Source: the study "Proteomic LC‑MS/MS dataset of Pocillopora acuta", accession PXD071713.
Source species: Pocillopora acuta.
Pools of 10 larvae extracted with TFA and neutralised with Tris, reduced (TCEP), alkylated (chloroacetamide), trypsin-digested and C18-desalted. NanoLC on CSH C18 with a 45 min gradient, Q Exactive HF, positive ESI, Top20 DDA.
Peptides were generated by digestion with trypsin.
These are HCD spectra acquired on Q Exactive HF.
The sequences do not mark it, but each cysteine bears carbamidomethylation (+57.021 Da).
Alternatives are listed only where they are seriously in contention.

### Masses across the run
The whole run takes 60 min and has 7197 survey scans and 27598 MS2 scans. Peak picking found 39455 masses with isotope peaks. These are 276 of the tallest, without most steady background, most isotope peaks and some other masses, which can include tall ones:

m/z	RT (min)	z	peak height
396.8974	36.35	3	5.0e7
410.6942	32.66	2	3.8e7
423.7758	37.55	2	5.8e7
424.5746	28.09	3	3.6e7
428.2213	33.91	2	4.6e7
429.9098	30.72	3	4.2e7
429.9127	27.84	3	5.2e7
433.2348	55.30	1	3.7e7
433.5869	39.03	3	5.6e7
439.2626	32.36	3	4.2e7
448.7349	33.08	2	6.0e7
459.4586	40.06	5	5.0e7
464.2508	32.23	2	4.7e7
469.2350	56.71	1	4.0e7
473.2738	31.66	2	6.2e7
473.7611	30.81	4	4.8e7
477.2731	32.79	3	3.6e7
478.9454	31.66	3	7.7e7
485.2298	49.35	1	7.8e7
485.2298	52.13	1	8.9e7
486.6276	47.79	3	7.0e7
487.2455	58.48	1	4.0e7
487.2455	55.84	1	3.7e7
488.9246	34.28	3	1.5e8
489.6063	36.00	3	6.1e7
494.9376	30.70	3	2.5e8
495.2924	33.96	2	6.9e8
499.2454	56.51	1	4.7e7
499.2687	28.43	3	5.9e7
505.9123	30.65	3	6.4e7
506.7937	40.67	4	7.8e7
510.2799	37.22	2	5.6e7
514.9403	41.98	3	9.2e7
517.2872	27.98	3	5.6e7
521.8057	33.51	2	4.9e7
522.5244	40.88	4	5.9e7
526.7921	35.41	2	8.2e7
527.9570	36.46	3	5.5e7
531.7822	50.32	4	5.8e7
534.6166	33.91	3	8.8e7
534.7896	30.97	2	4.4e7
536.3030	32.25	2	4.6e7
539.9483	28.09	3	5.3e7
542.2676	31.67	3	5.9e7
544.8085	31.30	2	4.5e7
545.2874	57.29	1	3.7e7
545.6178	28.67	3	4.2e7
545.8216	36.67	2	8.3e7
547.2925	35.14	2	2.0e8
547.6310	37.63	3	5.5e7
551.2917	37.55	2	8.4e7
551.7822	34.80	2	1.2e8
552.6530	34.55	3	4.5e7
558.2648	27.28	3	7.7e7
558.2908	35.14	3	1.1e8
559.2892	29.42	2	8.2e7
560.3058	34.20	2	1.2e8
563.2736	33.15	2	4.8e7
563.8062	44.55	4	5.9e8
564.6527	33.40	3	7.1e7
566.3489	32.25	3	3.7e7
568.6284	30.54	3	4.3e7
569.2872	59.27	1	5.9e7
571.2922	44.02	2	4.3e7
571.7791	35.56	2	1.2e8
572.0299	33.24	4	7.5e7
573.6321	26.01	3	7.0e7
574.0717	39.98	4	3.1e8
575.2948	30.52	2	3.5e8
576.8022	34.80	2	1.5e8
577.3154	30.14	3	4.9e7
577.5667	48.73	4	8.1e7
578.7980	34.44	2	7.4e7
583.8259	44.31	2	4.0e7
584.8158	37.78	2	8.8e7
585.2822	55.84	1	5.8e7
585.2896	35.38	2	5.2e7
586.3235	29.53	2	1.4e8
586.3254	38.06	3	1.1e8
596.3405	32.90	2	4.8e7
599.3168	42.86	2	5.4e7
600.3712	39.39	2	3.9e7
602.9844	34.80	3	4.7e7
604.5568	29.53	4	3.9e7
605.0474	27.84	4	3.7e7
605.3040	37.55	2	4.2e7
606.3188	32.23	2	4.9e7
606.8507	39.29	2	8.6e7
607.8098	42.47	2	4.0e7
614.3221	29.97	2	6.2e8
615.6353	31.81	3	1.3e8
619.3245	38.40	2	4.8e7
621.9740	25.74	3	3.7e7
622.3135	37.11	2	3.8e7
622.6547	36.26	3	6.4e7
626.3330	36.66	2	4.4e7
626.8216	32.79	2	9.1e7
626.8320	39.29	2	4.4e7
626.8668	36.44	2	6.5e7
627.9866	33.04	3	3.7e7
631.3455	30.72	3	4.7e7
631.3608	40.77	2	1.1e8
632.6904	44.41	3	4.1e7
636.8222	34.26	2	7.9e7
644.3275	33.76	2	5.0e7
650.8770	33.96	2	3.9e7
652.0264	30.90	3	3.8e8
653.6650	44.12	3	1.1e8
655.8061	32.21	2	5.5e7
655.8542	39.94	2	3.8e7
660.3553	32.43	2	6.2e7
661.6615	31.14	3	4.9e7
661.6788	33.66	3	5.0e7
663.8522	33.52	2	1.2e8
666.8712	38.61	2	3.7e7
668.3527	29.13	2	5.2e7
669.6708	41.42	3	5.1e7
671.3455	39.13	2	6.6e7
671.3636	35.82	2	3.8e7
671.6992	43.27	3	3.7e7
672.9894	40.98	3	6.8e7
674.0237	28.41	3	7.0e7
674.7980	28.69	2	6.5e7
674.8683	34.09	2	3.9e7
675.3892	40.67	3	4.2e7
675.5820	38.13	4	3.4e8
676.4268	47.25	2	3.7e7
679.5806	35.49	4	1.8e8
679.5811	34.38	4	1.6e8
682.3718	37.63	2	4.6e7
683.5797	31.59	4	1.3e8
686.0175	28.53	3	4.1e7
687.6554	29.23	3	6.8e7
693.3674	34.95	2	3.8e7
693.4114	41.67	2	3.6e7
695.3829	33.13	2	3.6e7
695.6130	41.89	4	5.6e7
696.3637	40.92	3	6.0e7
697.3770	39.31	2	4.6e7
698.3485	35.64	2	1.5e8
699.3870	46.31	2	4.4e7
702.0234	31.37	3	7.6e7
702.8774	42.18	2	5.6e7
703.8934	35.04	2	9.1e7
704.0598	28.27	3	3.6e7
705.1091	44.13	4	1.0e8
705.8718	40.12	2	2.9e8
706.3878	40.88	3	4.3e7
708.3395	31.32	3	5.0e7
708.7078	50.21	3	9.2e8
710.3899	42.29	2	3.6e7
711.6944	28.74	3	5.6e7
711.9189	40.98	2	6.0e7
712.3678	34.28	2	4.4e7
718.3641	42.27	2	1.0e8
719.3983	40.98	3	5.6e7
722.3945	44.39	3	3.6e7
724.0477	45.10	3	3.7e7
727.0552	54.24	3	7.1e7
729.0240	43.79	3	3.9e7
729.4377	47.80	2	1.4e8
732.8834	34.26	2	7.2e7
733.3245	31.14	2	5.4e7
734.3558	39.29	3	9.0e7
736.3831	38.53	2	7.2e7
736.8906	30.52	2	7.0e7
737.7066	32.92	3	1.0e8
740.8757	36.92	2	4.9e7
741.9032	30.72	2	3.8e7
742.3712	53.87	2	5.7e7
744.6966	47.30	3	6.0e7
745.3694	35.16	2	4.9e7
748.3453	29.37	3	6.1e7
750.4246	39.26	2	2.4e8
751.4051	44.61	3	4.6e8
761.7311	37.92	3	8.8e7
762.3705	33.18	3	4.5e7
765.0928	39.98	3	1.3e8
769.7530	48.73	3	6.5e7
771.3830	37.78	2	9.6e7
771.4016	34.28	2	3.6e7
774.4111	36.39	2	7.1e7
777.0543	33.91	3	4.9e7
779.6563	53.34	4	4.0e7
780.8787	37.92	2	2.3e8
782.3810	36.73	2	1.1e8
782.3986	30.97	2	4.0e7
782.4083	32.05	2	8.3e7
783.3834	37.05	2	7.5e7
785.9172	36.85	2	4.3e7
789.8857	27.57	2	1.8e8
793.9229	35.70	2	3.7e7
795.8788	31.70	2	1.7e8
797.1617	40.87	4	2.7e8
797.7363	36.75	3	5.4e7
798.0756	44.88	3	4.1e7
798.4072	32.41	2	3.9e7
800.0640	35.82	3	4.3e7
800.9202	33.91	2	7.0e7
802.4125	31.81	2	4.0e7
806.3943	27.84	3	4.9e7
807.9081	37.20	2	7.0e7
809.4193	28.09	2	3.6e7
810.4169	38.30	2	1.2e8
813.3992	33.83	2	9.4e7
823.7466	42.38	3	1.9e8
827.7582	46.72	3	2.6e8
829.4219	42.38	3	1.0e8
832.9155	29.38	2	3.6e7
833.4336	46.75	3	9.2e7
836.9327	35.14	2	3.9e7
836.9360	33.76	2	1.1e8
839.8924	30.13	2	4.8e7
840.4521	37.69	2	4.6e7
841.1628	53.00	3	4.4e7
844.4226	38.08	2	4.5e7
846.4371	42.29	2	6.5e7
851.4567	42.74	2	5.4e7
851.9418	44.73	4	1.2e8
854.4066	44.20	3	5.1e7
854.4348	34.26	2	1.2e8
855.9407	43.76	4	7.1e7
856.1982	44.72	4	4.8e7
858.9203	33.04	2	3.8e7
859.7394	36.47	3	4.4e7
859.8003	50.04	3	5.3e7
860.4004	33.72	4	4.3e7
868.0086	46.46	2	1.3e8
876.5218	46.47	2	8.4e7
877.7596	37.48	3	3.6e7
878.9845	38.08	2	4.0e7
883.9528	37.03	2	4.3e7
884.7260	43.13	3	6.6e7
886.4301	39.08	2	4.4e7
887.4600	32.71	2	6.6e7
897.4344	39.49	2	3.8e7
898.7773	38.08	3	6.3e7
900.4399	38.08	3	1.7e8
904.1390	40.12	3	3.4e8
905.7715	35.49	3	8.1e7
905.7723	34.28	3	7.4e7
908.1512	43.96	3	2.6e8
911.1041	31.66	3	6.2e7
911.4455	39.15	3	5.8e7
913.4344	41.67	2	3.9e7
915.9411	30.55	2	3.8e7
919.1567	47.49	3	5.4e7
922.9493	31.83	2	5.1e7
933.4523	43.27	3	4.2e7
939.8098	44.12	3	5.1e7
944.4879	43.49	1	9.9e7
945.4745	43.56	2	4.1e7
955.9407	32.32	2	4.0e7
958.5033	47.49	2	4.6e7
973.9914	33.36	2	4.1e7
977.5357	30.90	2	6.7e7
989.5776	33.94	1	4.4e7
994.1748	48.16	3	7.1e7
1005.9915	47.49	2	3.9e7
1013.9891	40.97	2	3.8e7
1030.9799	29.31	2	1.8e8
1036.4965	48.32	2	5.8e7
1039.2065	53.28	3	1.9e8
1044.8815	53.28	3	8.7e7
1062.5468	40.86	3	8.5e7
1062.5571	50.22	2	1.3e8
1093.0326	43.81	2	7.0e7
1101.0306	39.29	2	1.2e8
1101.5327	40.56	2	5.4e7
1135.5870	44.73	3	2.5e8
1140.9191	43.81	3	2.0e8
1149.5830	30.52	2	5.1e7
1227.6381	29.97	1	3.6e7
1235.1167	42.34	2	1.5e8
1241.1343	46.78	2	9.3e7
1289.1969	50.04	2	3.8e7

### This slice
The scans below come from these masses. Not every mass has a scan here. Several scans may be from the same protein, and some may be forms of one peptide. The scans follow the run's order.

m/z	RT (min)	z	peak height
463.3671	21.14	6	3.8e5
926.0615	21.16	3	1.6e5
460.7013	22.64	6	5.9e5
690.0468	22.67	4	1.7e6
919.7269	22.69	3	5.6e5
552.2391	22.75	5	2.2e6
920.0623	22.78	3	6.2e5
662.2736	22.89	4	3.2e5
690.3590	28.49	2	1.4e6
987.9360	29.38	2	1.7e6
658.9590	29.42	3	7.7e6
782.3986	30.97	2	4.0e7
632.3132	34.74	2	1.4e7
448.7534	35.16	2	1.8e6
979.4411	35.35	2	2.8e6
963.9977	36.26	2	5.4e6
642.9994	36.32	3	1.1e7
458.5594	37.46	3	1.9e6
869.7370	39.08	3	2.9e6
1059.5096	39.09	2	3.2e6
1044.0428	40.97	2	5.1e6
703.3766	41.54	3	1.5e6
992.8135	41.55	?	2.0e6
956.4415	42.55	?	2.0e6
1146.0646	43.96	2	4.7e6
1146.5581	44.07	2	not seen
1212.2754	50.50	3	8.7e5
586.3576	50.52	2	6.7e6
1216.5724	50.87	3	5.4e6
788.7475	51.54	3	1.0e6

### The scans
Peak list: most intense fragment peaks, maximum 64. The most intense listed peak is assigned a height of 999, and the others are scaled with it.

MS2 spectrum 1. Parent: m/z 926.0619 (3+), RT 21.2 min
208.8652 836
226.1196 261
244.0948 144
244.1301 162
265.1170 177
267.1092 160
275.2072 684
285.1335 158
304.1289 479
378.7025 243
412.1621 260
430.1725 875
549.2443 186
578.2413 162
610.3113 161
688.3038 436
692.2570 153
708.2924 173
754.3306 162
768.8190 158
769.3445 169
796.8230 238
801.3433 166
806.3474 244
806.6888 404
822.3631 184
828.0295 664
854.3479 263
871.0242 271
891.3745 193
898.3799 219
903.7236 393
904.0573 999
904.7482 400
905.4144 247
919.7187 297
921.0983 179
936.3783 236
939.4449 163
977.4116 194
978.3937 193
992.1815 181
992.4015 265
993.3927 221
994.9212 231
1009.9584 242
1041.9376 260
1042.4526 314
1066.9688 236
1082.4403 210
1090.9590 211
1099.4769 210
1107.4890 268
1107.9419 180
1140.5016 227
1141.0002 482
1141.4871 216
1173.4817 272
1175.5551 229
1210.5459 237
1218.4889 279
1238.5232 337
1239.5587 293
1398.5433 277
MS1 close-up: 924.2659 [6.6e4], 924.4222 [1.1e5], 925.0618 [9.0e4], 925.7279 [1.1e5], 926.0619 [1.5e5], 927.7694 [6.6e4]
Ion assignments: y2 275.21, y5 610.31, y11²⁺ 688.30, y14²⁺ 891.37, y16²⁺ 977.41, b3 430.17, b5 692.26, b8 992.40, b9²⁺ 578.24, b11 1398.54, b13²⁺ 796.82, b17²⁺ 1082.44, y13-NH3²⁺ 801.34, b3-H2O 412.16, a2 265.12, precursor-CH4SO³⁺ 903.72, precursor-CH4SO³⁺+i 904.06
Candidate: YEHFDKGDYQDHGNYFM(ox)YGDKK selected as M+3
Estimated confidence: high
Protein: a variant or close relative of Uncharacterized protein (PMEA_00012008, A0AAU9WU19, Pocillopora meandrina)

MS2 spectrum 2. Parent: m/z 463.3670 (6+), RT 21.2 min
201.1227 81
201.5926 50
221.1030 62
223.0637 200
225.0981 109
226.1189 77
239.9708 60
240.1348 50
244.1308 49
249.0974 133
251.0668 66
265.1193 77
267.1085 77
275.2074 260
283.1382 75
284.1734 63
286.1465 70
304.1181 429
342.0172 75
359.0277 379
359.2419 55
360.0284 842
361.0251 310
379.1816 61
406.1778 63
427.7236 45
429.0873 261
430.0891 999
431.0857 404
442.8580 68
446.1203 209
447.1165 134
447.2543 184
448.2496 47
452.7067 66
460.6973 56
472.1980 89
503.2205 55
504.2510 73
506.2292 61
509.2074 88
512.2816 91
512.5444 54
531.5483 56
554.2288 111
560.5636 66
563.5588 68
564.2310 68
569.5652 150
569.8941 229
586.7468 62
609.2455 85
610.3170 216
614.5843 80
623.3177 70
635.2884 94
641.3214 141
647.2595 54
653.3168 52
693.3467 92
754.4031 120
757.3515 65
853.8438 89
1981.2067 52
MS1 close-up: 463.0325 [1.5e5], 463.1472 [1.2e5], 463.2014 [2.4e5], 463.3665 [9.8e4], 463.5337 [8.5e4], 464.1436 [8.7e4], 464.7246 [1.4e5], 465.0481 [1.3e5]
Ion assignments: y2 275.21, y4 447.25, y5 610.32, y6 757.35, y6²⁺ 379.18, b12³⁺ 512.54, b13³⁺ 531.55, b14²⁺ 853.84, b14³⁺ 569.57, a2 265.12, b14³⁺+i 569.89
Candidate: YEHFDKGDYQDHGNYFM(ox)YGDKK selected as M+2
Estimated confidence: high
Protein: a variant or close relative of Uncharacterized protein (PMEA_00012008, A0AAU9WU19, Pocillopora meandrina)

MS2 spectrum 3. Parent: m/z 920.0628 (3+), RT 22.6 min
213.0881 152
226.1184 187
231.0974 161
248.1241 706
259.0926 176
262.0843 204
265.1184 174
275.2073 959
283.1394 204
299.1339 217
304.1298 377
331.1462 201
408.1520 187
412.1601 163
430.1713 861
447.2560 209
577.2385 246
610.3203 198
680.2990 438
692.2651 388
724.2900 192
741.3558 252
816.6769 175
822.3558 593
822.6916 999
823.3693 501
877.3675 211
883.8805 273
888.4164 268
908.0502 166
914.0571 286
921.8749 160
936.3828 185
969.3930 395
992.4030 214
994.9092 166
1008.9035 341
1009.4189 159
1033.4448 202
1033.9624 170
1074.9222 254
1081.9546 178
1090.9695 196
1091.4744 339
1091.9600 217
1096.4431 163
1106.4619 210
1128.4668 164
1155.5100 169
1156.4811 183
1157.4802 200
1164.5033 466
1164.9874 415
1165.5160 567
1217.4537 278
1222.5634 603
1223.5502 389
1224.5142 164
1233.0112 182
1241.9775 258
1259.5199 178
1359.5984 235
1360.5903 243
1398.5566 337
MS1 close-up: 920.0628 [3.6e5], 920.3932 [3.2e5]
Ion assignments: y2 275.21, y4 447.26, y5 610.32, y6 741.36, y7 888.42, y9 1165.52, y10 1222.56, y11 1359.60, y11²⁺ 680.30, y16²⁺ 969.39, y17²⁺ 1033.44, y18²⁺ 1090.97, y19²⁺ 1164.50, y20²⁺ 1233.01, y20³⁺ 822.36, b3 430.17, b4 577.24, b5 692.27, b7 877.37, b8 992.40, b11 1398.56, b16²⁺ 1008.90, b20²⁺ 1241.98, y18-H2O²⁺ 1081.95, y19-H2O²⁺ 1155.51, y20-NH3²⁺ 1224.51, b3-H2O 412.16, a2 265.12, precursor-NH3³⁺ 914.06, y20³⁺+i 822.69, y18²⁺+i 1091.47, y11+i 1360.59
Candidate: YEHFDKGDYQDHGNYFMYGDKK selected as M+1
Estimated confidence: very high
Protein: a variant or close relative of Uncharacterized protein (PMEA_00012008, A0AAU9WU19, Pocillopora meandrina)

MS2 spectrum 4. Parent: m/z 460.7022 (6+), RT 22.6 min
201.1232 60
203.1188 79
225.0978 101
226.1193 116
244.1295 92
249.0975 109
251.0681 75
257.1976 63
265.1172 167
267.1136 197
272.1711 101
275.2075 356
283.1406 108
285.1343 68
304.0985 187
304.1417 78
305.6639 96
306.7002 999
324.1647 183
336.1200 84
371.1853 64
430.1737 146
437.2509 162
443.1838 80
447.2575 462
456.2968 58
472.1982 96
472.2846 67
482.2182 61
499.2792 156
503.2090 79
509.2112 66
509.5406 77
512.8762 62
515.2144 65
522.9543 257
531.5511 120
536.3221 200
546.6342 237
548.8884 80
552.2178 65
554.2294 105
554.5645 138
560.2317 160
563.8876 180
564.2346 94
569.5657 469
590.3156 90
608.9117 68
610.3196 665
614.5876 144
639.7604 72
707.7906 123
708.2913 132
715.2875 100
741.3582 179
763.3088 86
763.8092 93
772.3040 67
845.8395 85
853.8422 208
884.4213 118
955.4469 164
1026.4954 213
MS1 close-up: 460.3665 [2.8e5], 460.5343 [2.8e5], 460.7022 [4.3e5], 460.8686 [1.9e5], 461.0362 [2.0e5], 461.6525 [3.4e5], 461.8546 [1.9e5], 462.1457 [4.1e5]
Ion assignments: y2 275.21, y4 447.26, y5 610.32, y5²⁺ 305.66, y6 741.36, y6²⁺ 371.19, b3 430.17, b13³⁺ 531.55, b14²⁺ 853.84, b14³⁺ 569.57, y2-H2O 257.20, a2 265.12, int(GDY) 336.12
Candidate: YEHFDKGDYQDHGNYFMYGDKK selected as M+2
Estimated confidence: high
Protein: a variant or close relative of Uncharacterized protein (PMEA_00012008, A0AAU9WU19, Pocillopora meandrina)

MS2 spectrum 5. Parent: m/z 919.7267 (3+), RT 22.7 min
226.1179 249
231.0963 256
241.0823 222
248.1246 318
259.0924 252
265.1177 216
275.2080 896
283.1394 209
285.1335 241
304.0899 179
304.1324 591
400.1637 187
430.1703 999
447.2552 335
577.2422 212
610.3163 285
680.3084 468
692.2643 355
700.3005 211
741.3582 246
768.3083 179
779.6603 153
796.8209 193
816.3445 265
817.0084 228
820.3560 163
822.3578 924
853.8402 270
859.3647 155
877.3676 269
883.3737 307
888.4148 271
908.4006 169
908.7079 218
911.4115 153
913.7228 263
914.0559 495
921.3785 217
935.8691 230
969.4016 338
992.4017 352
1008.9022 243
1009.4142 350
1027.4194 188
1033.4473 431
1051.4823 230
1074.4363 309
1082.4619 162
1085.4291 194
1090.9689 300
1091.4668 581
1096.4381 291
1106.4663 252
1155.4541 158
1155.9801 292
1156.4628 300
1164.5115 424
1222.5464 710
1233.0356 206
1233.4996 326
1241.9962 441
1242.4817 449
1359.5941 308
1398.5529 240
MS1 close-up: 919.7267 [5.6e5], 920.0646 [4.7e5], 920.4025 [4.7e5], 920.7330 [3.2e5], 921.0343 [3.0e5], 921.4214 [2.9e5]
Ion assignments: y2 275.21, y4 447.26, y5 610.32, y6 741.36, y7 888.41, y8 1051.48, y10 1222.55, y11 1359.59, y11²⁺ 680.31, y14²⁺ 883.37, y16²⁺ 969.40, y17²⁺ 1033.45, y18²⁺ 1090.97, y19²⁺ 1164.51, y20²⁺ 1233.04, y20³⁺ 822.36, b3 430.17, b4 577.24, b5 692.26, b6 820.36, b7 877.37, b8 992.40, b9 1155.45, b11 1398.55, b12²⁺ 768.31, b13²⁺ 796.82, b14²⁺ 853.84, b16²⁺ 1008.90, b17²⁺ 1074.44, b18²⁺ 1155.98, b20²⁺ 1242.00, y18-NH3²⁺ 1082.46, b7-H2O 859.36, a2 265.12, precursor-H2O³⁺ 913.72, precursor-NH3³⁺ 914.06, int(HF) 285.13, y18²⁺+i 1091.47
Candidate: YEHFDKGDYQDHGNYFMYGDKK
Estimated confidence: very high
Protein: a variant or close relative of Uncharacterized protein (PMEA_00012008, A0AAU9WU19, Pocillopora meandrina)

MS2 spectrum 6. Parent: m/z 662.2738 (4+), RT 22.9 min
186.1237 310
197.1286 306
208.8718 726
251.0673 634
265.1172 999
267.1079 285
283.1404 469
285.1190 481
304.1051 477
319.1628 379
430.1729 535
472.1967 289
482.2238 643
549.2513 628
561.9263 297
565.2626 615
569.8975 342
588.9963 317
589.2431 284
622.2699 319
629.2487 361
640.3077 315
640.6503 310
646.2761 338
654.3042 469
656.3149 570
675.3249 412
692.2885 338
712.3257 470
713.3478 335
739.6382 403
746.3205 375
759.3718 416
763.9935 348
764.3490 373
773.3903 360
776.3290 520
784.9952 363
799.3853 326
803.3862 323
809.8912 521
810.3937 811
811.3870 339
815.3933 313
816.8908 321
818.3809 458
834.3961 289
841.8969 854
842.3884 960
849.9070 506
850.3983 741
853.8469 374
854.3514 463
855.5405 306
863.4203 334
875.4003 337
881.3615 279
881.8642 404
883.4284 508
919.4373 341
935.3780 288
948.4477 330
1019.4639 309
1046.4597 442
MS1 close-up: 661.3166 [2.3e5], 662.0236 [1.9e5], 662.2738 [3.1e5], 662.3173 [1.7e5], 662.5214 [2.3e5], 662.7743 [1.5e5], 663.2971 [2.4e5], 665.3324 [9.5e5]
Ion assignments: y3 319.16, y4 482.22, y6 776.33, y19³⁺ 785.00, y19⁴⁺ 589.00, b3 430.17, b14²⁺ 853.85, b15²⁺ 935.38, y5-CH4SO 565.26, y7-CH4SO 875.40, y9-CH4SO 1046.46, a2 265.12, y19⁴⁺+i 589.24, b14²⁺+i 854.35
Candidate: YEHFDKGDYQDHGNYFM(ox)YGDK selected as M+1
Estimated confidence: high
Protein: a variant or close relative of Uncharacterized protein (PMEA_00012008, A0AAU9WU19, Pocillopora meandrina)

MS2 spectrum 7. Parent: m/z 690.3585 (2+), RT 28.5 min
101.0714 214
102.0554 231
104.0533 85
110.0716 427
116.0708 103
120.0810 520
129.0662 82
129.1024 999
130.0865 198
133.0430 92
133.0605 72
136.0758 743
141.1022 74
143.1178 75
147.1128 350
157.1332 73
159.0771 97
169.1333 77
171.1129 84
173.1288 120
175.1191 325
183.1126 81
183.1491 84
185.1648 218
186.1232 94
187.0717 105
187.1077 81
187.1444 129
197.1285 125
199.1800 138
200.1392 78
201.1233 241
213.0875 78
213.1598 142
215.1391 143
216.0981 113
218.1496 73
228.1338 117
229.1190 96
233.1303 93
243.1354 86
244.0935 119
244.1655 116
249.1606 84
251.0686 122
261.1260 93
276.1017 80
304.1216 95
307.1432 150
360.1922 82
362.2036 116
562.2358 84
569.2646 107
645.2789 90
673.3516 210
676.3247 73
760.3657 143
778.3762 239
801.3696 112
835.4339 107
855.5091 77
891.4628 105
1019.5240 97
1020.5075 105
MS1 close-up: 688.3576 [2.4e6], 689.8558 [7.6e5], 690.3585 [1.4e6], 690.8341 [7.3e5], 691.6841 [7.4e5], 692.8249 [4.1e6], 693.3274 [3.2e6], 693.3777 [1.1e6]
Ion assignments: y1 147.11, y2 307.14, y6 778.38, y7 891.46, y8 1019.52, b2 213.16, b3 360.19, y1-H2O 129.10, y1-NH3 130.09, y6-H2O 760.37, a2 185.16, imm. Q 101.07, imm. E 102.06, imm. M 104.05, imm. C(cam) 133.04
Candidate: VLM(ox)QITQELCK selected as M+1
Estimated confidence: very high
Protein: Dynamin N-terminal domain-containing protein (pdam_00003725, A0A3M6UEF4, Pocillopora damicornis)

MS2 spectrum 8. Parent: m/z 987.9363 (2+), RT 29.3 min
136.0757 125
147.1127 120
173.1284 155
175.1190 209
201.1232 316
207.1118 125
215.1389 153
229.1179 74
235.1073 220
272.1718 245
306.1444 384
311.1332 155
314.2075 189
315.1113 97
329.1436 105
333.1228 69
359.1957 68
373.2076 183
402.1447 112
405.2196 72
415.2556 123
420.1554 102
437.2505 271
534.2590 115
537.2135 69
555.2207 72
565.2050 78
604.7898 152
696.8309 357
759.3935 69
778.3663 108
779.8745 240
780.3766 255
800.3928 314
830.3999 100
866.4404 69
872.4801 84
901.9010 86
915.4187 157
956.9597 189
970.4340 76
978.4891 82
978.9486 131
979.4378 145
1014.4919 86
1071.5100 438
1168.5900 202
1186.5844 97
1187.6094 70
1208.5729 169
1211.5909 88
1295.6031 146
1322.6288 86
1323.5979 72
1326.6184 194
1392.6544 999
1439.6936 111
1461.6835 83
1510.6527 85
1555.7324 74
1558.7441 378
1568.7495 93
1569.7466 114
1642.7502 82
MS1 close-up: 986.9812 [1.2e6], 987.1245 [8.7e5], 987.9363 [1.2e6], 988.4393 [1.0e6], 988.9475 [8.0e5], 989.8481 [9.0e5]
Ion assignments: y1 175.12, y3 437.25, y6 800.39, y7 915.42, y8 1014.49, y9 1071.51, y10 1208.57, y10²⁺ 604.79, y11 1295.60, y12 1392.65, y12²⁺ 696.83, y13²⁺ 778.37, y14 1642.75, y15²⁺ 901.90, b3 333.12, b4 420.16, b3-H2O 315.11, b4-H2O 402.14, b5-H2O 565.21, imm. Y 136.08
Candidate: ATCSYPSHGVDFTDYVR
Estimated confidence: very high
Protein: Fibrinogen C-terminal domain-containing protein (pdam_00023543, A0A3M6TLC3, Pocillopora damicornis)
Further peaks fit a co-eluting peptide: SLLTPDCGASVLEEKPEK, 2+, precursor 987.00. Ions: y1 147.11, b2 201.12, b3 314.21, y3 373.21, b4 415.26, y6 759.39, y13 1461.68, y14 1558.74

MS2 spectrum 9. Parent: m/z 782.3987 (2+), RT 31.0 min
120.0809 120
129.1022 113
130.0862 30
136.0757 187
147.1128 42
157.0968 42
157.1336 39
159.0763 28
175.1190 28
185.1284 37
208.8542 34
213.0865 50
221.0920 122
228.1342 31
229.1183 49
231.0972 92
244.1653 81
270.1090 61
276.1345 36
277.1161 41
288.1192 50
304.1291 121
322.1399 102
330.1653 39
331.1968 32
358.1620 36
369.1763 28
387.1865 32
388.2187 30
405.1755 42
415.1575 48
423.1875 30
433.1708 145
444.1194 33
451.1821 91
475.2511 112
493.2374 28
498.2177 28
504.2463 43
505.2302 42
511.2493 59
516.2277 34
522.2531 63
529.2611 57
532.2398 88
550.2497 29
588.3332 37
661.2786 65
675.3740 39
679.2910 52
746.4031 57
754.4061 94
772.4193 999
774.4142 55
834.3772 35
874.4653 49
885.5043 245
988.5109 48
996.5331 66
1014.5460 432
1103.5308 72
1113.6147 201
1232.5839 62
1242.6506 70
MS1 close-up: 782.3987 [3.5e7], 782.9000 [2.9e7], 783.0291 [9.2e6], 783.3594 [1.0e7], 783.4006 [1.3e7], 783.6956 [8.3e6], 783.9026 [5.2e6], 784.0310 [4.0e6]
Ion assignments: y1 147.11, y2 244.17, y3 331.20, y4 388.22, y5 475.25, y6 588.33, y8 772.42, y9 885.50, y10 1014.55, y11 1113.61, y12 1242.65, b2 221.09, b3 322.14, b4 451.18, b5 550.25, b6 679.29, y1-H2O 129.10, y1-NH3 130.09, y8-H2O 754.41, y10-H2O 996.53, b3-H2O 304.13, b4-H2O 433.17, b5-H2O 532.24, b6-H2O 661.28, a4 423.19, a5 522.25, int(GT) 159.08, int(TE-H2O) 213.09, int(EV) 229.12, int(TE) 231.10, int(GTE-H2O) 270.11, int(GTE) 288.12, int(TEV) 330.17, int(EVE) 358.16, int(GTEV) 387.19, int(PSISGS) 529.26, imm. Y 136.08
Candidate: YGTEVEIPSISGSPK
Estimated confidence: very high
Protein: a variant or close relative of Uncharacterized protein (PMEA_00012008, A0AAU9WU19, Pocillopora meandrina)

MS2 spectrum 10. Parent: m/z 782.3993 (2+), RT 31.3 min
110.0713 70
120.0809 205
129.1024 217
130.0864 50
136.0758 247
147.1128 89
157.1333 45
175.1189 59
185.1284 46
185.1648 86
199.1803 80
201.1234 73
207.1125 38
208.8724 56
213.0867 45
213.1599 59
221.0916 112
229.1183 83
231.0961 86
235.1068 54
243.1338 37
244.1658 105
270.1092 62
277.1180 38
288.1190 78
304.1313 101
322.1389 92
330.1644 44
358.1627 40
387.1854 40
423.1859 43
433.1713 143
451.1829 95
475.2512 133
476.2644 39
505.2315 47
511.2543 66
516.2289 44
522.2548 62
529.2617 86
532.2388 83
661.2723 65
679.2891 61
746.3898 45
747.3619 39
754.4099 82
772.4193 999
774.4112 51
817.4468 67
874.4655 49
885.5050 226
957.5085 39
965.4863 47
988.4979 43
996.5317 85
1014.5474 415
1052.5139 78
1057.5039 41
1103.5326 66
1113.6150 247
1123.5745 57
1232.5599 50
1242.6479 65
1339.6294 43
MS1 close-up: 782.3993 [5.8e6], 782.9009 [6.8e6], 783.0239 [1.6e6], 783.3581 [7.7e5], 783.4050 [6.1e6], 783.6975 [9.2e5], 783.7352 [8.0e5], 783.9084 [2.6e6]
Same precursor as scan 9 and at about the same time. The peaks in common include scan 9's y1, y2, y5, y8, y9, y10, y11 and y12.
Ion assignments: y1 147.11, y2 244.17, y5 475.25, y8 772.42, y9 885.51, y10 1014.55, y11 1113.62, y12 1242.65, b2 221.09, b3 322.14, b4 451.18, b6 679.29, y1-H2O 129.10, y1-NH3 130.09, y8-H2O 754.41, y10-H2O 996.53, b3-H2O 304.13, b4-H2O 433.17, b5-H2O 532.24, a4 423.19, int(SI) 201.12, int(TE-H2O) 213.09, int(EV) 229.12, int(TE) 231.10, int(EI) 243.13, int(GTE-H2O) 270.11, int(GTE) 288.12, int(TEV) 330.16, int(EVE) 358.16, int(GTEV) 387.19, int(PSISGS) 529.26, imm. Y 136.08
Candidate: YGTEVEIPSISGSPK
Estimated confidence: very high
Protein: a variant or close relative of Uncharacterized protein (PMEA_00012008, A0AAU9WU19, Pocillopora meandrina)

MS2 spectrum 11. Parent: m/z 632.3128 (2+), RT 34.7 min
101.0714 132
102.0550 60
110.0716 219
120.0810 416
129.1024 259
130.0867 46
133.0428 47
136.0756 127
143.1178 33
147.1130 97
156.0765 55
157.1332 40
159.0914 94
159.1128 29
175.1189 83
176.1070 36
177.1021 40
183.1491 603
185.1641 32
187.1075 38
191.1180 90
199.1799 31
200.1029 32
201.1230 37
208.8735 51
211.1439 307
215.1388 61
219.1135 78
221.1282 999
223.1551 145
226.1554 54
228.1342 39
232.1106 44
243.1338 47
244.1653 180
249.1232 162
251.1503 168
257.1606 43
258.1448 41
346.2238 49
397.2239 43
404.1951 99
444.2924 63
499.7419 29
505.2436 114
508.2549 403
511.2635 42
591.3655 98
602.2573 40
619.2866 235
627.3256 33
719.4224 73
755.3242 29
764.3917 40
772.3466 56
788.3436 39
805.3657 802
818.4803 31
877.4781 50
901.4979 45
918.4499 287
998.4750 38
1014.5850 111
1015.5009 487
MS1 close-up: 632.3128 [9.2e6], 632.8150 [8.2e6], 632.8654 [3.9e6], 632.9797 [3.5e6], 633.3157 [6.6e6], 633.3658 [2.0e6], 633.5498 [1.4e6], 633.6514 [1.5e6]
Ion assignments: y1 147.11, y2 244.17, y3 404.20, y4 505.24, y5 619.29, y6 805.37, y7 918.45, y8 1015.50, y8²⁺ 508.25, b2 249.12, y1-H2O 129.10, y1-NH3 130.09, y2-H2O 226.16, y5-NH3 602.26, y6-NH3 788.34, y8-NH3 998.48, y8-NH3²⁺ 499.74, b5-H2O 627.33, a2 221.13, int(PL-CO) 183.15, int(PL) 211.14, int(PLW) 397.22, int(PLWN) 511.26, int(PLWNTC) 772.35, imm. F 120.08, imm. C(cam) 133.04, imm. W 159.09
Candidate: TFPLWNTCPK
Estimated confidence: very high
Protein: Uncharacterized protein (PMEA_00009233, A0AAU9WPL7, Pocillopora meandrina)
Further peaks fit a co-eluting peptide: HLLGVEDLLQK, 2+, precursor 632.87. Ions: b2 251.15, b7 764.39, b8 877.48, y8 901.50, y9 1014.59

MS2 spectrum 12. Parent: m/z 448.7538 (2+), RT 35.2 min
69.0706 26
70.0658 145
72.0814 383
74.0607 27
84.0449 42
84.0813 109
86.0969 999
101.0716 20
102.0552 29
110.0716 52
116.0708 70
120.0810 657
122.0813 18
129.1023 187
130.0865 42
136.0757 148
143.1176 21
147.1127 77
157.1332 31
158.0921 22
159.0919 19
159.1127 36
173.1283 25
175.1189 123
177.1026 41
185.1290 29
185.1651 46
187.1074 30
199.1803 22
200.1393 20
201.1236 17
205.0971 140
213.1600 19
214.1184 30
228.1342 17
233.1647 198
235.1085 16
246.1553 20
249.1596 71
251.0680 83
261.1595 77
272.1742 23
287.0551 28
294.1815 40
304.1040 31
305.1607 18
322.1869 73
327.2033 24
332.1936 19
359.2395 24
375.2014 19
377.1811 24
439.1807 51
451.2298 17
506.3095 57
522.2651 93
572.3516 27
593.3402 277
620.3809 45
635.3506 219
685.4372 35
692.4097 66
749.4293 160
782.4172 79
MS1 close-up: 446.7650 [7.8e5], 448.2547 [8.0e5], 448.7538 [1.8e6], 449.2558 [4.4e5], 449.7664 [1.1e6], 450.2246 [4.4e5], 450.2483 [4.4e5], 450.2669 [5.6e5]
Ion assignments: y1 175.12, y2 246.16, y3 359.24, y4 506.31, y5 593.34, y6 692.41, y7 749.43, b2 205.10, y1-NH3 158.09, a2 177.10, int(LA-CO) 157.13, int(VS-CO) 159.11, int(LA) 185.13, int(VS) 187.11, int(FL-CO) 233.16, int(SF) 235.11, int(FL) 261.16, imm. V 72.08, imm. L/I 86.10, imm. F 120.08
Candidate: FGVSFLAR
Estimated confidence: very high
Protein: Uncharacterized protein (pdam_00002111, A0A3M6U1R6, Pocillopora damicornis)

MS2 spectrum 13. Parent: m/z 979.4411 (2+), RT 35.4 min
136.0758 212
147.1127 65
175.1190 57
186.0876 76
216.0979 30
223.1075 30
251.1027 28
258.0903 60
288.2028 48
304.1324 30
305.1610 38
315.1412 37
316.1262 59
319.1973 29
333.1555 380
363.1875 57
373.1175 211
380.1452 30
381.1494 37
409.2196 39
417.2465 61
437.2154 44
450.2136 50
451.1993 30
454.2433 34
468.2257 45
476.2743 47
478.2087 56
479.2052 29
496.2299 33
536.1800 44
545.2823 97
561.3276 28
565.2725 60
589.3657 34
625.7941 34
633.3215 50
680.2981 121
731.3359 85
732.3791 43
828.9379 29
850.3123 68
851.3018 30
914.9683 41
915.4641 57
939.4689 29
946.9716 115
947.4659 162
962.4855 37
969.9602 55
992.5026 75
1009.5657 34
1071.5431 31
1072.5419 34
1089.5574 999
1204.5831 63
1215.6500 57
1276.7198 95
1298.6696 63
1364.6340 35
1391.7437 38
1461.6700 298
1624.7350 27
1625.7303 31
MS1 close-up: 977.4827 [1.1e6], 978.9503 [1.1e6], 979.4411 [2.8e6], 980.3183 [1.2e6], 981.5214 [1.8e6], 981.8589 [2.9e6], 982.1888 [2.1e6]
Ion assignments: y1 175.12, y2 288.20, y3 417.25, y5 633.32, y8 992.50, y9 1089.56, y9²⁺ 545.28, y10 1204.58, y12 1461.67, y12²⁺ 731.34, y13 1624.74, b2 186.09, b3 333.16, y9-H2O 1071.54, y9-NH3 1072.54, b3-H2O 315.14, b3-NH3 316.13, b4-H2O 478.21, b7-H2O 850.31, b7-NH3 851.30, a3 305.16, int(PC) 258.09, int(PCD) 373.12, int(YPCD) 536.18, imm. Y 136.08, y13+i 1625.73
Candidate: QGFYPCDPPYVTDELR selected as M+1
Estimated confidence: very high
Protein: a variant or close relative of Uncharacterized protein (PMEA_00012008, A0AAU9WU19, Pocillopora meandrina)

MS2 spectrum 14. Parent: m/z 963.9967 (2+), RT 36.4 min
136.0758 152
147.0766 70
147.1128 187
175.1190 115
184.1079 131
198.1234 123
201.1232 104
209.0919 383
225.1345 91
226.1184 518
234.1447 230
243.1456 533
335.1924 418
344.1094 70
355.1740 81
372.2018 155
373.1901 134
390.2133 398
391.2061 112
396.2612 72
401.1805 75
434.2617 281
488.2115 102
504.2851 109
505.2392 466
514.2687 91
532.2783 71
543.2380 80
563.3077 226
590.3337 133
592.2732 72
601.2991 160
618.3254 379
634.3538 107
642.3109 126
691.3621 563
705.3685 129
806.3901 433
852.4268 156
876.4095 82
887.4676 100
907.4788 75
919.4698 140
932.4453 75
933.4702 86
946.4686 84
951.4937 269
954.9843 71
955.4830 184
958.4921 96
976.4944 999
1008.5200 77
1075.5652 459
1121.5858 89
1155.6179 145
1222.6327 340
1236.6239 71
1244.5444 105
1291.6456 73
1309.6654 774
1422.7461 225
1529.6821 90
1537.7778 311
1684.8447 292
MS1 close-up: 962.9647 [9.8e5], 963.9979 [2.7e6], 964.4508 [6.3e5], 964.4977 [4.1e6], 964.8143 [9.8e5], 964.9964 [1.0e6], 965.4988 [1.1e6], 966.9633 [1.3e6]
Ion assignments: y1 147.11, y2 234.14, y3 335.19, y4 434.26, y5 563.31, y7 691.36, y8 806.39, y9 919.47, y10 976.49, y11 1075.57, y12 1222.63, y13 1309.67, y14 1422.75, y15 1537.78, y16 1684.84, b2 243.15, b3 390.21, b4 505.24, b5 618.33, b7 852.43, b8 951.49, b9 1008.52, b11 1236.62, y10-H2O 958.49, y13-H2O 1291.65, b2-H2O 225.13, b2-NH3 226.12, b3-H2O 372.20, b3-NH3 373.19, b4-NH3 488.21, b5-NH3 601.30, a5 590.33, precursor-H2O²⁺ 954.98, precursor-NH3²⁺ 955.48, int(IS) 201.12, int(KFDI) 504.29
Candidate: NKFDISFVGIDGAEVTSK
Estimated confidence: very high
Protein: a variant or close relative of Uncharacterized protein (PMEA_00012008, A0AAU9WU19, Pocillopora meandrina)

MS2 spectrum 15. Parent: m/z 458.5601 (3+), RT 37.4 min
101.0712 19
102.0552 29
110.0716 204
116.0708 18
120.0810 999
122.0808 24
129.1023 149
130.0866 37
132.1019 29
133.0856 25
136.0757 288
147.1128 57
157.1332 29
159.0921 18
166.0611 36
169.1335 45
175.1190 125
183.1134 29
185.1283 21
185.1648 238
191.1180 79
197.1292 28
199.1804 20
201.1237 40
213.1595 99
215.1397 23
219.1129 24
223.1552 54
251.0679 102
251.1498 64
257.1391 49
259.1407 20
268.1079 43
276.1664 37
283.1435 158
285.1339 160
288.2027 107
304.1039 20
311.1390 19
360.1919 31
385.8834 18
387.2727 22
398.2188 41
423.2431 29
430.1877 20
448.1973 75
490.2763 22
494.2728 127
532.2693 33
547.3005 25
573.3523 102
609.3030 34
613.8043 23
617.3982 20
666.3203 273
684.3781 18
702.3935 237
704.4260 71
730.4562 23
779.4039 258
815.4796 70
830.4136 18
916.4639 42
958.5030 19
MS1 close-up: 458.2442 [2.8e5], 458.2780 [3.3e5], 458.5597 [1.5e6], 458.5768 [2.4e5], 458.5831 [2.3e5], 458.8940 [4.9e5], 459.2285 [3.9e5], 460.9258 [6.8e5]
Ion assignments: y1 175.12, y2 276.17, y4 494.27, y5 609.30, y6 666.32, y7 779.40, y8 916.46, y9²⁺ 532.27, y10²⁺ 613.80, b2 311.14, y2-NH3 259.14, a2 283.14, int(AF-CO) 191.12, int(AF) 219.11, int(HL-CO) 223.16, int(HL) 251.15, int(FH-CO) 257.14, int(FH) 285.13, int(FHL) 398.22, int(YFH) 448.20, imm. H 110.07, imm. F 120.08, imm. Y 136.08
Candidate: FYFHLGDAFTR
Estimated confidence: very high
Protein: Aspartyl/asparaginy/proline hydroxylase domain-containing protein (pdam_00013595, A0A3M6U2A1, Pocillopora damicornis)

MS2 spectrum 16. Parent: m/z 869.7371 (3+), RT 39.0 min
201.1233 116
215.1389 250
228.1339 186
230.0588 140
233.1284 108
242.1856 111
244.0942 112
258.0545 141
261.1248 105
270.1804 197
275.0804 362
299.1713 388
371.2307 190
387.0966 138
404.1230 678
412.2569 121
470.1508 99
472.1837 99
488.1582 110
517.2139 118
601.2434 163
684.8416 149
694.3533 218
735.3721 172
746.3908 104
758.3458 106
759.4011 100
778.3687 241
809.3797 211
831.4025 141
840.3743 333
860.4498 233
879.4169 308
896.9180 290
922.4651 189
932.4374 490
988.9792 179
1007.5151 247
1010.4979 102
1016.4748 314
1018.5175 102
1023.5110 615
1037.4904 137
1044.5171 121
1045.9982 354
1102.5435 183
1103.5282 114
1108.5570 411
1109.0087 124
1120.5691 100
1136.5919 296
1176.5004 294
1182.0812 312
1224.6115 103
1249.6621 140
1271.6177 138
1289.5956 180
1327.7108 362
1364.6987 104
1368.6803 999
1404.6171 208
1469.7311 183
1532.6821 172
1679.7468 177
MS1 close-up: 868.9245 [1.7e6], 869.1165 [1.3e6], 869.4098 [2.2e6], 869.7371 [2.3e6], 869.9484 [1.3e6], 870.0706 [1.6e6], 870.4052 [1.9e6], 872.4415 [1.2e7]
Ion assignments: y7 778.37, y8 879.42, y9 1016.47, y10 1176.50, y11 1289.60, y12 1404.62, y13 1532.68, y14 1679.75, y14²⁺ 840.37, y15²⁺ 896.92, y16²⁺ 932.44, y17²⁺ 988.98, y18²⁺ 1046.00, y19²⁺ 1102.54, b2 275.08, b3 404.12, y18-NH3²⁺ 1037.49, b2-NH3 258.05, b3-NH3 387.10, int(NLA) 299.17, int(INLA) 412.26
Candidate: CNEINLALFQDLCHTSSEQTAR
Estimated confidence: very high
Protein: a variant or close relative of Uncharacterized protein (PMEA_00012008, A0AAU9WU19, Pocillopora meandrina)

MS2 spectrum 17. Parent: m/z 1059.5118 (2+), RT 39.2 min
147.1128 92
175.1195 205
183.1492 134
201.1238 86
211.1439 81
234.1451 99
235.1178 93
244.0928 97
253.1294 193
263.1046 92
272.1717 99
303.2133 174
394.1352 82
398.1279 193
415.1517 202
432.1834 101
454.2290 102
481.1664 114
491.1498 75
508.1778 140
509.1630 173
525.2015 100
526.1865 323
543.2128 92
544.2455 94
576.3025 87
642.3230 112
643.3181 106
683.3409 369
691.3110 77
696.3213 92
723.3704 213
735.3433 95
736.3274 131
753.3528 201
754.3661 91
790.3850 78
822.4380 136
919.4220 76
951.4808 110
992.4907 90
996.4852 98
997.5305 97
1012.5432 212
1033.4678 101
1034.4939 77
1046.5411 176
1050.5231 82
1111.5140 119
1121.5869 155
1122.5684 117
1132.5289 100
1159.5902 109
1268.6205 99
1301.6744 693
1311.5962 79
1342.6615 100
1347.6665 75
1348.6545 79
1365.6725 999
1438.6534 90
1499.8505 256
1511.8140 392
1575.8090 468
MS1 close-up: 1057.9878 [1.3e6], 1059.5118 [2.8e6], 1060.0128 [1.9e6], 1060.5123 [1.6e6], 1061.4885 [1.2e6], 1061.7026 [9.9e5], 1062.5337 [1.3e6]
Ion assignments: y1 147.11, y2 234.15, y5 576.30, y6 723.37, y7 822.44, y8 951.48, y10 1121.59, y11 1268.62, y12 1365.67, y12²⁺ 683.34, y14 1575.81, b3 244.09, b6 543.21, b8 753.35, y12-CH4SO 1301.67, y12-H2O 1347.67, y12-NH3 1348.65, y14-CH4SO 1511.81, b5-NH3 398.13, b6-H2O 525.20, b6-NH3 526.19, b8-H2O 735.34, b8-NH3 736.33, int(PI-CO) 183.15, int(PI) 211.14, int(PM(ox)GLE) 544.25
Candidate: GADNGQPIPM(ox)GLEVFENVSK
Estimated confidence: very high
Protein: Phospholipid scramblase (pdam_00013027, A0A3M6V0J0, Pocillopora damicornis)

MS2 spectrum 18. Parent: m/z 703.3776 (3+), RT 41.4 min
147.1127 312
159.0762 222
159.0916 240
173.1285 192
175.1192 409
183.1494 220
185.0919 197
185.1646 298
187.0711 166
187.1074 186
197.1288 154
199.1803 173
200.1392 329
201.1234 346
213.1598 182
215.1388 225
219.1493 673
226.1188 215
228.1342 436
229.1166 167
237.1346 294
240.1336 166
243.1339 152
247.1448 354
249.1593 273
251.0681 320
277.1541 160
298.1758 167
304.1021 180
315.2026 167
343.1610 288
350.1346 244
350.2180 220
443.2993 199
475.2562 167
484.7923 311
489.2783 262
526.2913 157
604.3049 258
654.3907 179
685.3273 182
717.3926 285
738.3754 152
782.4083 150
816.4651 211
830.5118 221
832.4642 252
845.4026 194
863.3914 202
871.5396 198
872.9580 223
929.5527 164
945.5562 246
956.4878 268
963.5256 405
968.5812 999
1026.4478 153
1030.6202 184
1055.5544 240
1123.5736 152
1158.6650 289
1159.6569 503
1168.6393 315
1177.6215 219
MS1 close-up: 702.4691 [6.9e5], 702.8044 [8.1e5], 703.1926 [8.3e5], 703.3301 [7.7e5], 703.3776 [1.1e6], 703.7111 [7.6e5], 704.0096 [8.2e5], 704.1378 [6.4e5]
Ion assignments: y1 147.11, y3 315.20, y4 443.30, y8 871.54, y9 968.58, y9²⁺ 484.79, b8 863.39, b9 1026.45, y2-H2O 200.14, y2-NH3 201.12, y3-NH3 298.18, y6-NH3 654.39, b8-H2O 845.40, int(PTIY) 475.26
Candidate: AGFEM(ox)PTIYIPSLLDKPAK selected as M+1
Estimated confidence: low
Protein: Dynamin N-terminal domain-containing protein (pdam_00003725, A0A3M6UEF4, Pocillopora damicornis), if the peptide is right

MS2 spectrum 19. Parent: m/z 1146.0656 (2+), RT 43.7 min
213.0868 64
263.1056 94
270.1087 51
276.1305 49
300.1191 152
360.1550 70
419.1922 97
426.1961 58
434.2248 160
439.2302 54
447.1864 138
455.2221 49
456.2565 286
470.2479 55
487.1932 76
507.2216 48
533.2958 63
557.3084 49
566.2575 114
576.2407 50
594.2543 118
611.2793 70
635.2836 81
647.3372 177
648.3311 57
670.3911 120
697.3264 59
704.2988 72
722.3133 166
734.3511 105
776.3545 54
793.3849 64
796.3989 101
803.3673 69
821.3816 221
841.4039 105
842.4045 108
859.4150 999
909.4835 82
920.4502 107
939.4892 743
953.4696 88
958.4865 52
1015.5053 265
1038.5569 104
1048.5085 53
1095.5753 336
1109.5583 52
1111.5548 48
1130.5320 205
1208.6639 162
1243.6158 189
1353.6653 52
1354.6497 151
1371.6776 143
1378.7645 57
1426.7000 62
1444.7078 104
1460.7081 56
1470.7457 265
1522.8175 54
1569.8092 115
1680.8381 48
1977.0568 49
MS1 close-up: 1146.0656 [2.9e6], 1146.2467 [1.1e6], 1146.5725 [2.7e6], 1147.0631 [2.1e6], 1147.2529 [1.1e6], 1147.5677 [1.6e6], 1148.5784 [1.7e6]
Ion assignments: y4 434.22, y5 533.30, y6 647.34, y8 859.42, y9 958.49, y10 1015.51, y11 1130.53, y12 1243.62, y13 1371.68, y14 1470.75, y15 1569.81, b3 300.12, b4 447.19, b5 594.25, b6 722.31, b7 821.38, b8 920.45, b9 1048.51, y8-H2O 841.40, y13-H2O 1353.67, y13-NH3 1354.65, y16-NH3 1680.84, b5-H2O 576.24, b6-H2O 704.30, b7-H2O 803.37, a4 419.19, a5 566.26, a7 793.38, int(PD) 213.09, int(PDF) 360.16, int(VPDN) 426.20, int(PDFF) 507.22, int(PDFFQ) 635.28, int(PDFFQV) 734.35, y8-H2O+i 842.40
Candidate: SPDFFQVVQLDGVPDNVGTEK
Estimated confidence: very high
Protein: a variant or close relative of Uncharacterized protein (PMEA_00012008, A0AAU9WU19, Pocillopora meandrina)

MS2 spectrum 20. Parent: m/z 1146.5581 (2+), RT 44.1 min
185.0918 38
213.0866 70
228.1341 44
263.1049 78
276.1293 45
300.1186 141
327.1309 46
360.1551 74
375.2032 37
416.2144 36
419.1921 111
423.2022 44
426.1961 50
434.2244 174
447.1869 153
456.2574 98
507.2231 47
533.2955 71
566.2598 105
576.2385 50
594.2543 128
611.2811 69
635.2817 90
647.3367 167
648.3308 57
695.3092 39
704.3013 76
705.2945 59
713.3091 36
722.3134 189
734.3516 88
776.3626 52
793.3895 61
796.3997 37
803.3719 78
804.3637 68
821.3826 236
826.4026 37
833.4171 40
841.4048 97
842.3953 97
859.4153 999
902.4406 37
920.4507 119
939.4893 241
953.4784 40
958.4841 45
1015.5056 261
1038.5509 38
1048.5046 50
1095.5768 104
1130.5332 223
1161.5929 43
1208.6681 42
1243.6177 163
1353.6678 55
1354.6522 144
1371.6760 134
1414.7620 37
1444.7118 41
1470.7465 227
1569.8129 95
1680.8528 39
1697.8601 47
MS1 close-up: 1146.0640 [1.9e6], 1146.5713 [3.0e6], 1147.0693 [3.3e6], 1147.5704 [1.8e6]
Ion assignments: y4 434.22, y5 533.30, y6 647.34, y8 859.42, y9 958.48, y10 1015.51, y11 1130.53, y12 1243.62, y13 1371.68, y14 1470.75, y15 1569.81, y16 1697.86, b2 185.09, b3 300.12, b4 447.19, b5 594.25, b6 722.31, b7 821.38, b8 920.45, b9 1048.50, b10 1161.59, y4-H2O 416.21, y8-H2O 841.40, y8-NH3 842.40, y13-H2O 1353.67, y13-NH3 1354.65, y16-NH3 1680.85, b6-H2O 704.30, b6-NH3 705.29, b7-H2O 803.37, b7-NH3 804.36, b8-H2O 902.44, a4 419.19, a5 566.26, a7 793.39, int(PD) 213.09, int(QV) 228.13, int(DF) 263.10, int(PDN) 327.13, int(PDF) 360.16, int(FQV) 375.20, int(FFQ) 423.20, int(VPDN) 426.20, int(PDFF) 507.22, int(PDFFQ) 635.28, int(PDFFQV) 734.35
Candidate: SPDFFQVVQLDGVPDNVGTEK selected as M+1
Estimated confidence: very high
Protein: a variant or close relative of Uncharacterized protein (PMEA_00012008, A0AAU9WU19, Pocillopora meandrina)

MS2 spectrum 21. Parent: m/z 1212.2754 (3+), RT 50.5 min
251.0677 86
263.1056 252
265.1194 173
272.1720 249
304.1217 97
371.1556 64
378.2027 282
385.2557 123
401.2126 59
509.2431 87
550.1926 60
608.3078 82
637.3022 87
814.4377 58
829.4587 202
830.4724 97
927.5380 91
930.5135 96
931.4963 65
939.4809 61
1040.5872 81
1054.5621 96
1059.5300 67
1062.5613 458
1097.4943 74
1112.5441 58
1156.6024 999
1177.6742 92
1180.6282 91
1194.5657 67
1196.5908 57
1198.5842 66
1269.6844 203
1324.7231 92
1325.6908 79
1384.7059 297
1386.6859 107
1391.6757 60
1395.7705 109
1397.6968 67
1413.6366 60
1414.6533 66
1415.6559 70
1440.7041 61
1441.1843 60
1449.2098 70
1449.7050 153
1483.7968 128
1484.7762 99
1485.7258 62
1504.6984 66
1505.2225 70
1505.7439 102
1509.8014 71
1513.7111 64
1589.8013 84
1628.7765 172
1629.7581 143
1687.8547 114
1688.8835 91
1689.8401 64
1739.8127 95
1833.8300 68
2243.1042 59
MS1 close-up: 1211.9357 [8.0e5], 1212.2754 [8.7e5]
Ion assignments: y2 272.17, y3 401.21, y7 829.46, y8 930.51, y9 1059.53, y10 1156.60, y11 1269.68, y12 1384.71, y13 1483.80, y15 1687.85, y20 2243.10, y26²⁺ 1449.21, y29²⁺ 1628.78, b2 265.12, b3 378.20, b4 509.24, b5 608.31, b12 1391.68, b16 1833.83, y26-NH3²⁺ 1440.70, y27-NH3²⁺ 1505.22, b11-NH3²⁺ 637.30, y26²⁺+i 1449.71
Candidate: TYLMVQ(deam)PVGYHTPDTEIGFVDLPETPFALEPR selected as M+1
Estimated confidence: low
Alternatives: TYLMVQPVGYHTPDTEIGFVDLPETPFALEPR selected as M+2 (very low)
Deamidation and a 13C precursor both add about 1 Da.
Protein: Hcy-binding domain-containing protein (PMEA_00015720, A0AAU9X2K1, Pocillopora meandrina)

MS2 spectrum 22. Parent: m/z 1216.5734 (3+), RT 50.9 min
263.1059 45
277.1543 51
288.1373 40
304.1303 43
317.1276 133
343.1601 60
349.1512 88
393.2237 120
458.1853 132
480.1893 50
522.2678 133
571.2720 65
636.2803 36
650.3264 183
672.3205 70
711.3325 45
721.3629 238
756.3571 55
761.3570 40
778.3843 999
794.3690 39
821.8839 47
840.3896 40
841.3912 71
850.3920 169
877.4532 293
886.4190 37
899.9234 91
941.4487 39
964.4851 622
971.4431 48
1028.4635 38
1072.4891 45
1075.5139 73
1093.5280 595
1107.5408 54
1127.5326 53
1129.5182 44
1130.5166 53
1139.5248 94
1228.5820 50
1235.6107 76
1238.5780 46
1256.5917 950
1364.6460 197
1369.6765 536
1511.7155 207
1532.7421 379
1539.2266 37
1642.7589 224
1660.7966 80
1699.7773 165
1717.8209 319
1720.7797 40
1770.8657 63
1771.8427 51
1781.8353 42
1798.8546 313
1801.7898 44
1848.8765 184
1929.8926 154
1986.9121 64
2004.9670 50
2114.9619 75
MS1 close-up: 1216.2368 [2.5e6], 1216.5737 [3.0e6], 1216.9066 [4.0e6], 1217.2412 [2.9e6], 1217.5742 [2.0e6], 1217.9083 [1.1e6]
Ion assignments: none
Candidate: no confident match

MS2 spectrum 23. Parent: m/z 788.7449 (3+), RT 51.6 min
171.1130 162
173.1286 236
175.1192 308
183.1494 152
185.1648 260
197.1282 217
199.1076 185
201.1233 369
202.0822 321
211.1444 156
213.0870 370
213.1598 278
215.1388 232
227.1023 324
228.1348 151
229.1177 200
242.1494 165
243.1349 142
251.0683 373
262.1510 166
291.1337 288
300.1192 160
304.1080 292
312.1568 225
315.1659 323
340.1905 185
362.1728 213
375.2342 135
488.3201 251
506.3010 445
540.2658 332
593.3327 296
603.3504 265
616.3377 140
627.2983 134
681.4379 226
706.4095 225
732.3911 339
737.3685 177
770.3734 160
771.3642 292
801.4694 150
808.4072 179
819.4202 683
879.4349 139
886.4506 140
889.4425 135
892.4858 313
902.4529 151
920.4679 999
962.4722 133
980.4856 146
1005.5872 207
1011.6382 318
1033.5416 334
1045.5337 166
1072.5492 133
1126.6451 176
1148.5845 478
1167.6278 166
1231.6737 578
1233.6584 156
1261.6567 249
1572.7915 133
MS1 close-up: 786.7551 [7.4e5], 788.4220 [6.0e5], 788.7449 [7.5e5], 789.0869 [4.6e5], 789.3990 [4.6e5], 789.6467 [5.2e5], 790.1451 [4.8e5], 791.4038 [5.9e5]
Ion assignments: y4 506.30, y5 593.33, y6 706.41, y7 892.49, y8 1005.59, y10 1231.67, y10²⁺ 616.34, b2 202.08, b3 315.17
Candidate: SNLVAAGSEGFVPELWLSPYVK selected as M+1
Estimated confidence: high
Protein: a variant or close relative of Uncharacterized protein (PMEA_00012008, A0AAU9WU19, Pocillopora meandrina)

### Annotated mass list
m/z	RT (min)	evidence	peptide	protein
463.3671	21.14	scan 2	YEHFDKGDYQDHGNYFM(ox)YGDKK selected as M+2	a variant or close relative of Uncharacterized protein (A0AAU9WU19)
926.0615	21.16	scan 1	YEHFDKGDYQDHGNYFM(ox)YGDKK selected as M+3	a variant or close relative of Uncharacterized protein (A0AAU9WU19)
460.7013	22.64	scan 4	YEHFDKGDYQDHGNYFMYGDKK selected as M+2	a variant or close relative of Uncharacterized protein (A0AAU9WU19)
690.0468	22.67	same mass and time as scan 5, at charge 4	YEHFDKGDYQDHGNYFMYGDKK	a variant or close relative of Uncharacterized protein (A0AAU9WU19)
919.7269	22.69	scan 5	YEHFDKGDYQDHGNYFMYGDKK	a variant or close relative of Uncharacterized protein (A0AAU9WU19)
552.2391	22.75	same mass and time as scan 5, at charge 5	YEHFDKGDYQDHGNYFMYGDKK	a variant or close relative of Uncharacterized protein (A0AAU9WU19)
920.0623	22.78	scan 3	YEHFDKGDYQDHGNYFMYGDKK selected as M+1	a variant or close relative of Uncharacterized protein (A0AAU9WU19)
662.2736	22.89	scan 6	YEHFDKGDYQDHGNYFM(ox)YGDK selected as M+1	a variant or close relative of Uncharacterized protein (A0AAU9WU19)
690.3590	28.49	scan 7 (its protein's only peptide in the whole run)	VLM(ox)QITQELCK selected as M+1	Dynamin N-terminal domain-containing protein (A0A3M6UEF4) (rests on one peptide)
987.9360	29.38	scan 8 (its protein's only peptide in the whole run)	ATCSYPSHGVDFTDYVR	Fibrinogen C-terminal domain-containing protein (A0A3M6TLC3) (rests on one peptide)
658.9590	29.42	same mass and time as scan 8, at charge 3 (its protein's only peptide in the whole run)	ATCSYPSHGVDFTDYVR	Fibrinogen C-terminal domain-containing protein (A0A3M6TLC3) (rests on one peptide)
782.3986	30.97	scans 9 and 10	YGTEVEIPSISGSPK	a variant or close relative of Uncharacterized protein (A0AAU9WU19)
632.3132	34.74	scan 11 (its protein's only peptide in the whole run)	TFPLWNTCPK	Uncharacterized protein (A0AAU9WPL7) (rests on one peptide)
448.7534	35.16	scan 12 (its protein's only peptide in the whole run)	FGVSFLAR	Uncharacterized protein (A0A3M6U1R6) (rests on one peptide)
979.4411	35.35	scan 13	QGFYPCDPPYVTDELR selected as M+1	a variant or close relative of Uncharacterized protein (A0AAU9WU19)
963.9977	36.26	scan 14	NKFDISFVGIDGAEVTSK	a variant or close relative of Uncharacterized protein (A0AAU9WU19)
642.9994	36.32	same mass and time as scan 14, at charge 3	NKFDISFVGIDGAEVTSK	a variant or close relative of Uncharacterized protein (A0AAU9WU19)
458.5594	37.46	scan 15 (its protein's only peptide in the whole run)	FYFHLGDAFTR	Aspartyl/asparaginy/proline hydroxylase domain-containing protein (A0A3M6U2A1) (rests on one peptide)
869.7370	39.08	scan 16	CNEINLALFQDLCHTSSEQTAR	a variant or close relative of Uncharacterized protein (A0AAU9WU19)
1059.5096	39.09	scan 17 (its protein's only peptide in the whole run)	GADNGQPIPM(ox)GLEVFENVSK	Phospholipid scramblase (A0A3M6V0J0) (rests on one peptide)
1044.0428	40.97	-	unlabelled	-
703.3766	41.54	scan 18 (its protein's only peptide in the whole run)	AGFEM(ox)PTIYIPSLLDKPAK selected as M+1 (uncertain)	Dynamin N-terminal domain-containing protein (A0A3M6UEF4), if the peptide is right (rests on one peptide)
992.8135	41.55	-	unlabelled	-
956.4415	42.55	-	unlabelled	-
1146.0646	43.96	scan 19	SPDFFQVVQLDGVPDNVGTEK	a variant or close relative of Uncharacterized protein (A0AAU9WU19)
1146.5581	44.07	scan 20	SPDFFQVVQLDGVPDNVGTEK selected as M+1	a variant or close relative of Uncharacterized protein (A0AAU9WU19)
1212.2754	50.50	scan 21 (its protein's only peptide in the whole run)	TYLMVQ(deam)PVGYHTPDTEIGFVDLPETPFALEPR selected as M+1 (uncertain)	Hcy-binding domain-containing protein (A0AAU9X2K1) (rests on one peptide)
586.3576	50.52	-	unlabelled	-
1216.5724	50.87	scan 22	unlabelled	-
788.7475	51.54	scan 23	SNLVAAGSEGFVPELWLSPYVK selected as M+1	a variant or close relative of Uncharacterized protein (A0AAU9WU19)

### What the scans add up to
- Scans 1, 2, 3, 4, 5, 6, 9, 10, 13, 14, 16, 19, 20 and 23: 8 peptides of Uncharacterized protein (PMEA_00012008, A0AAU9WU19, Pocillopora meandrina) or of its close relatives.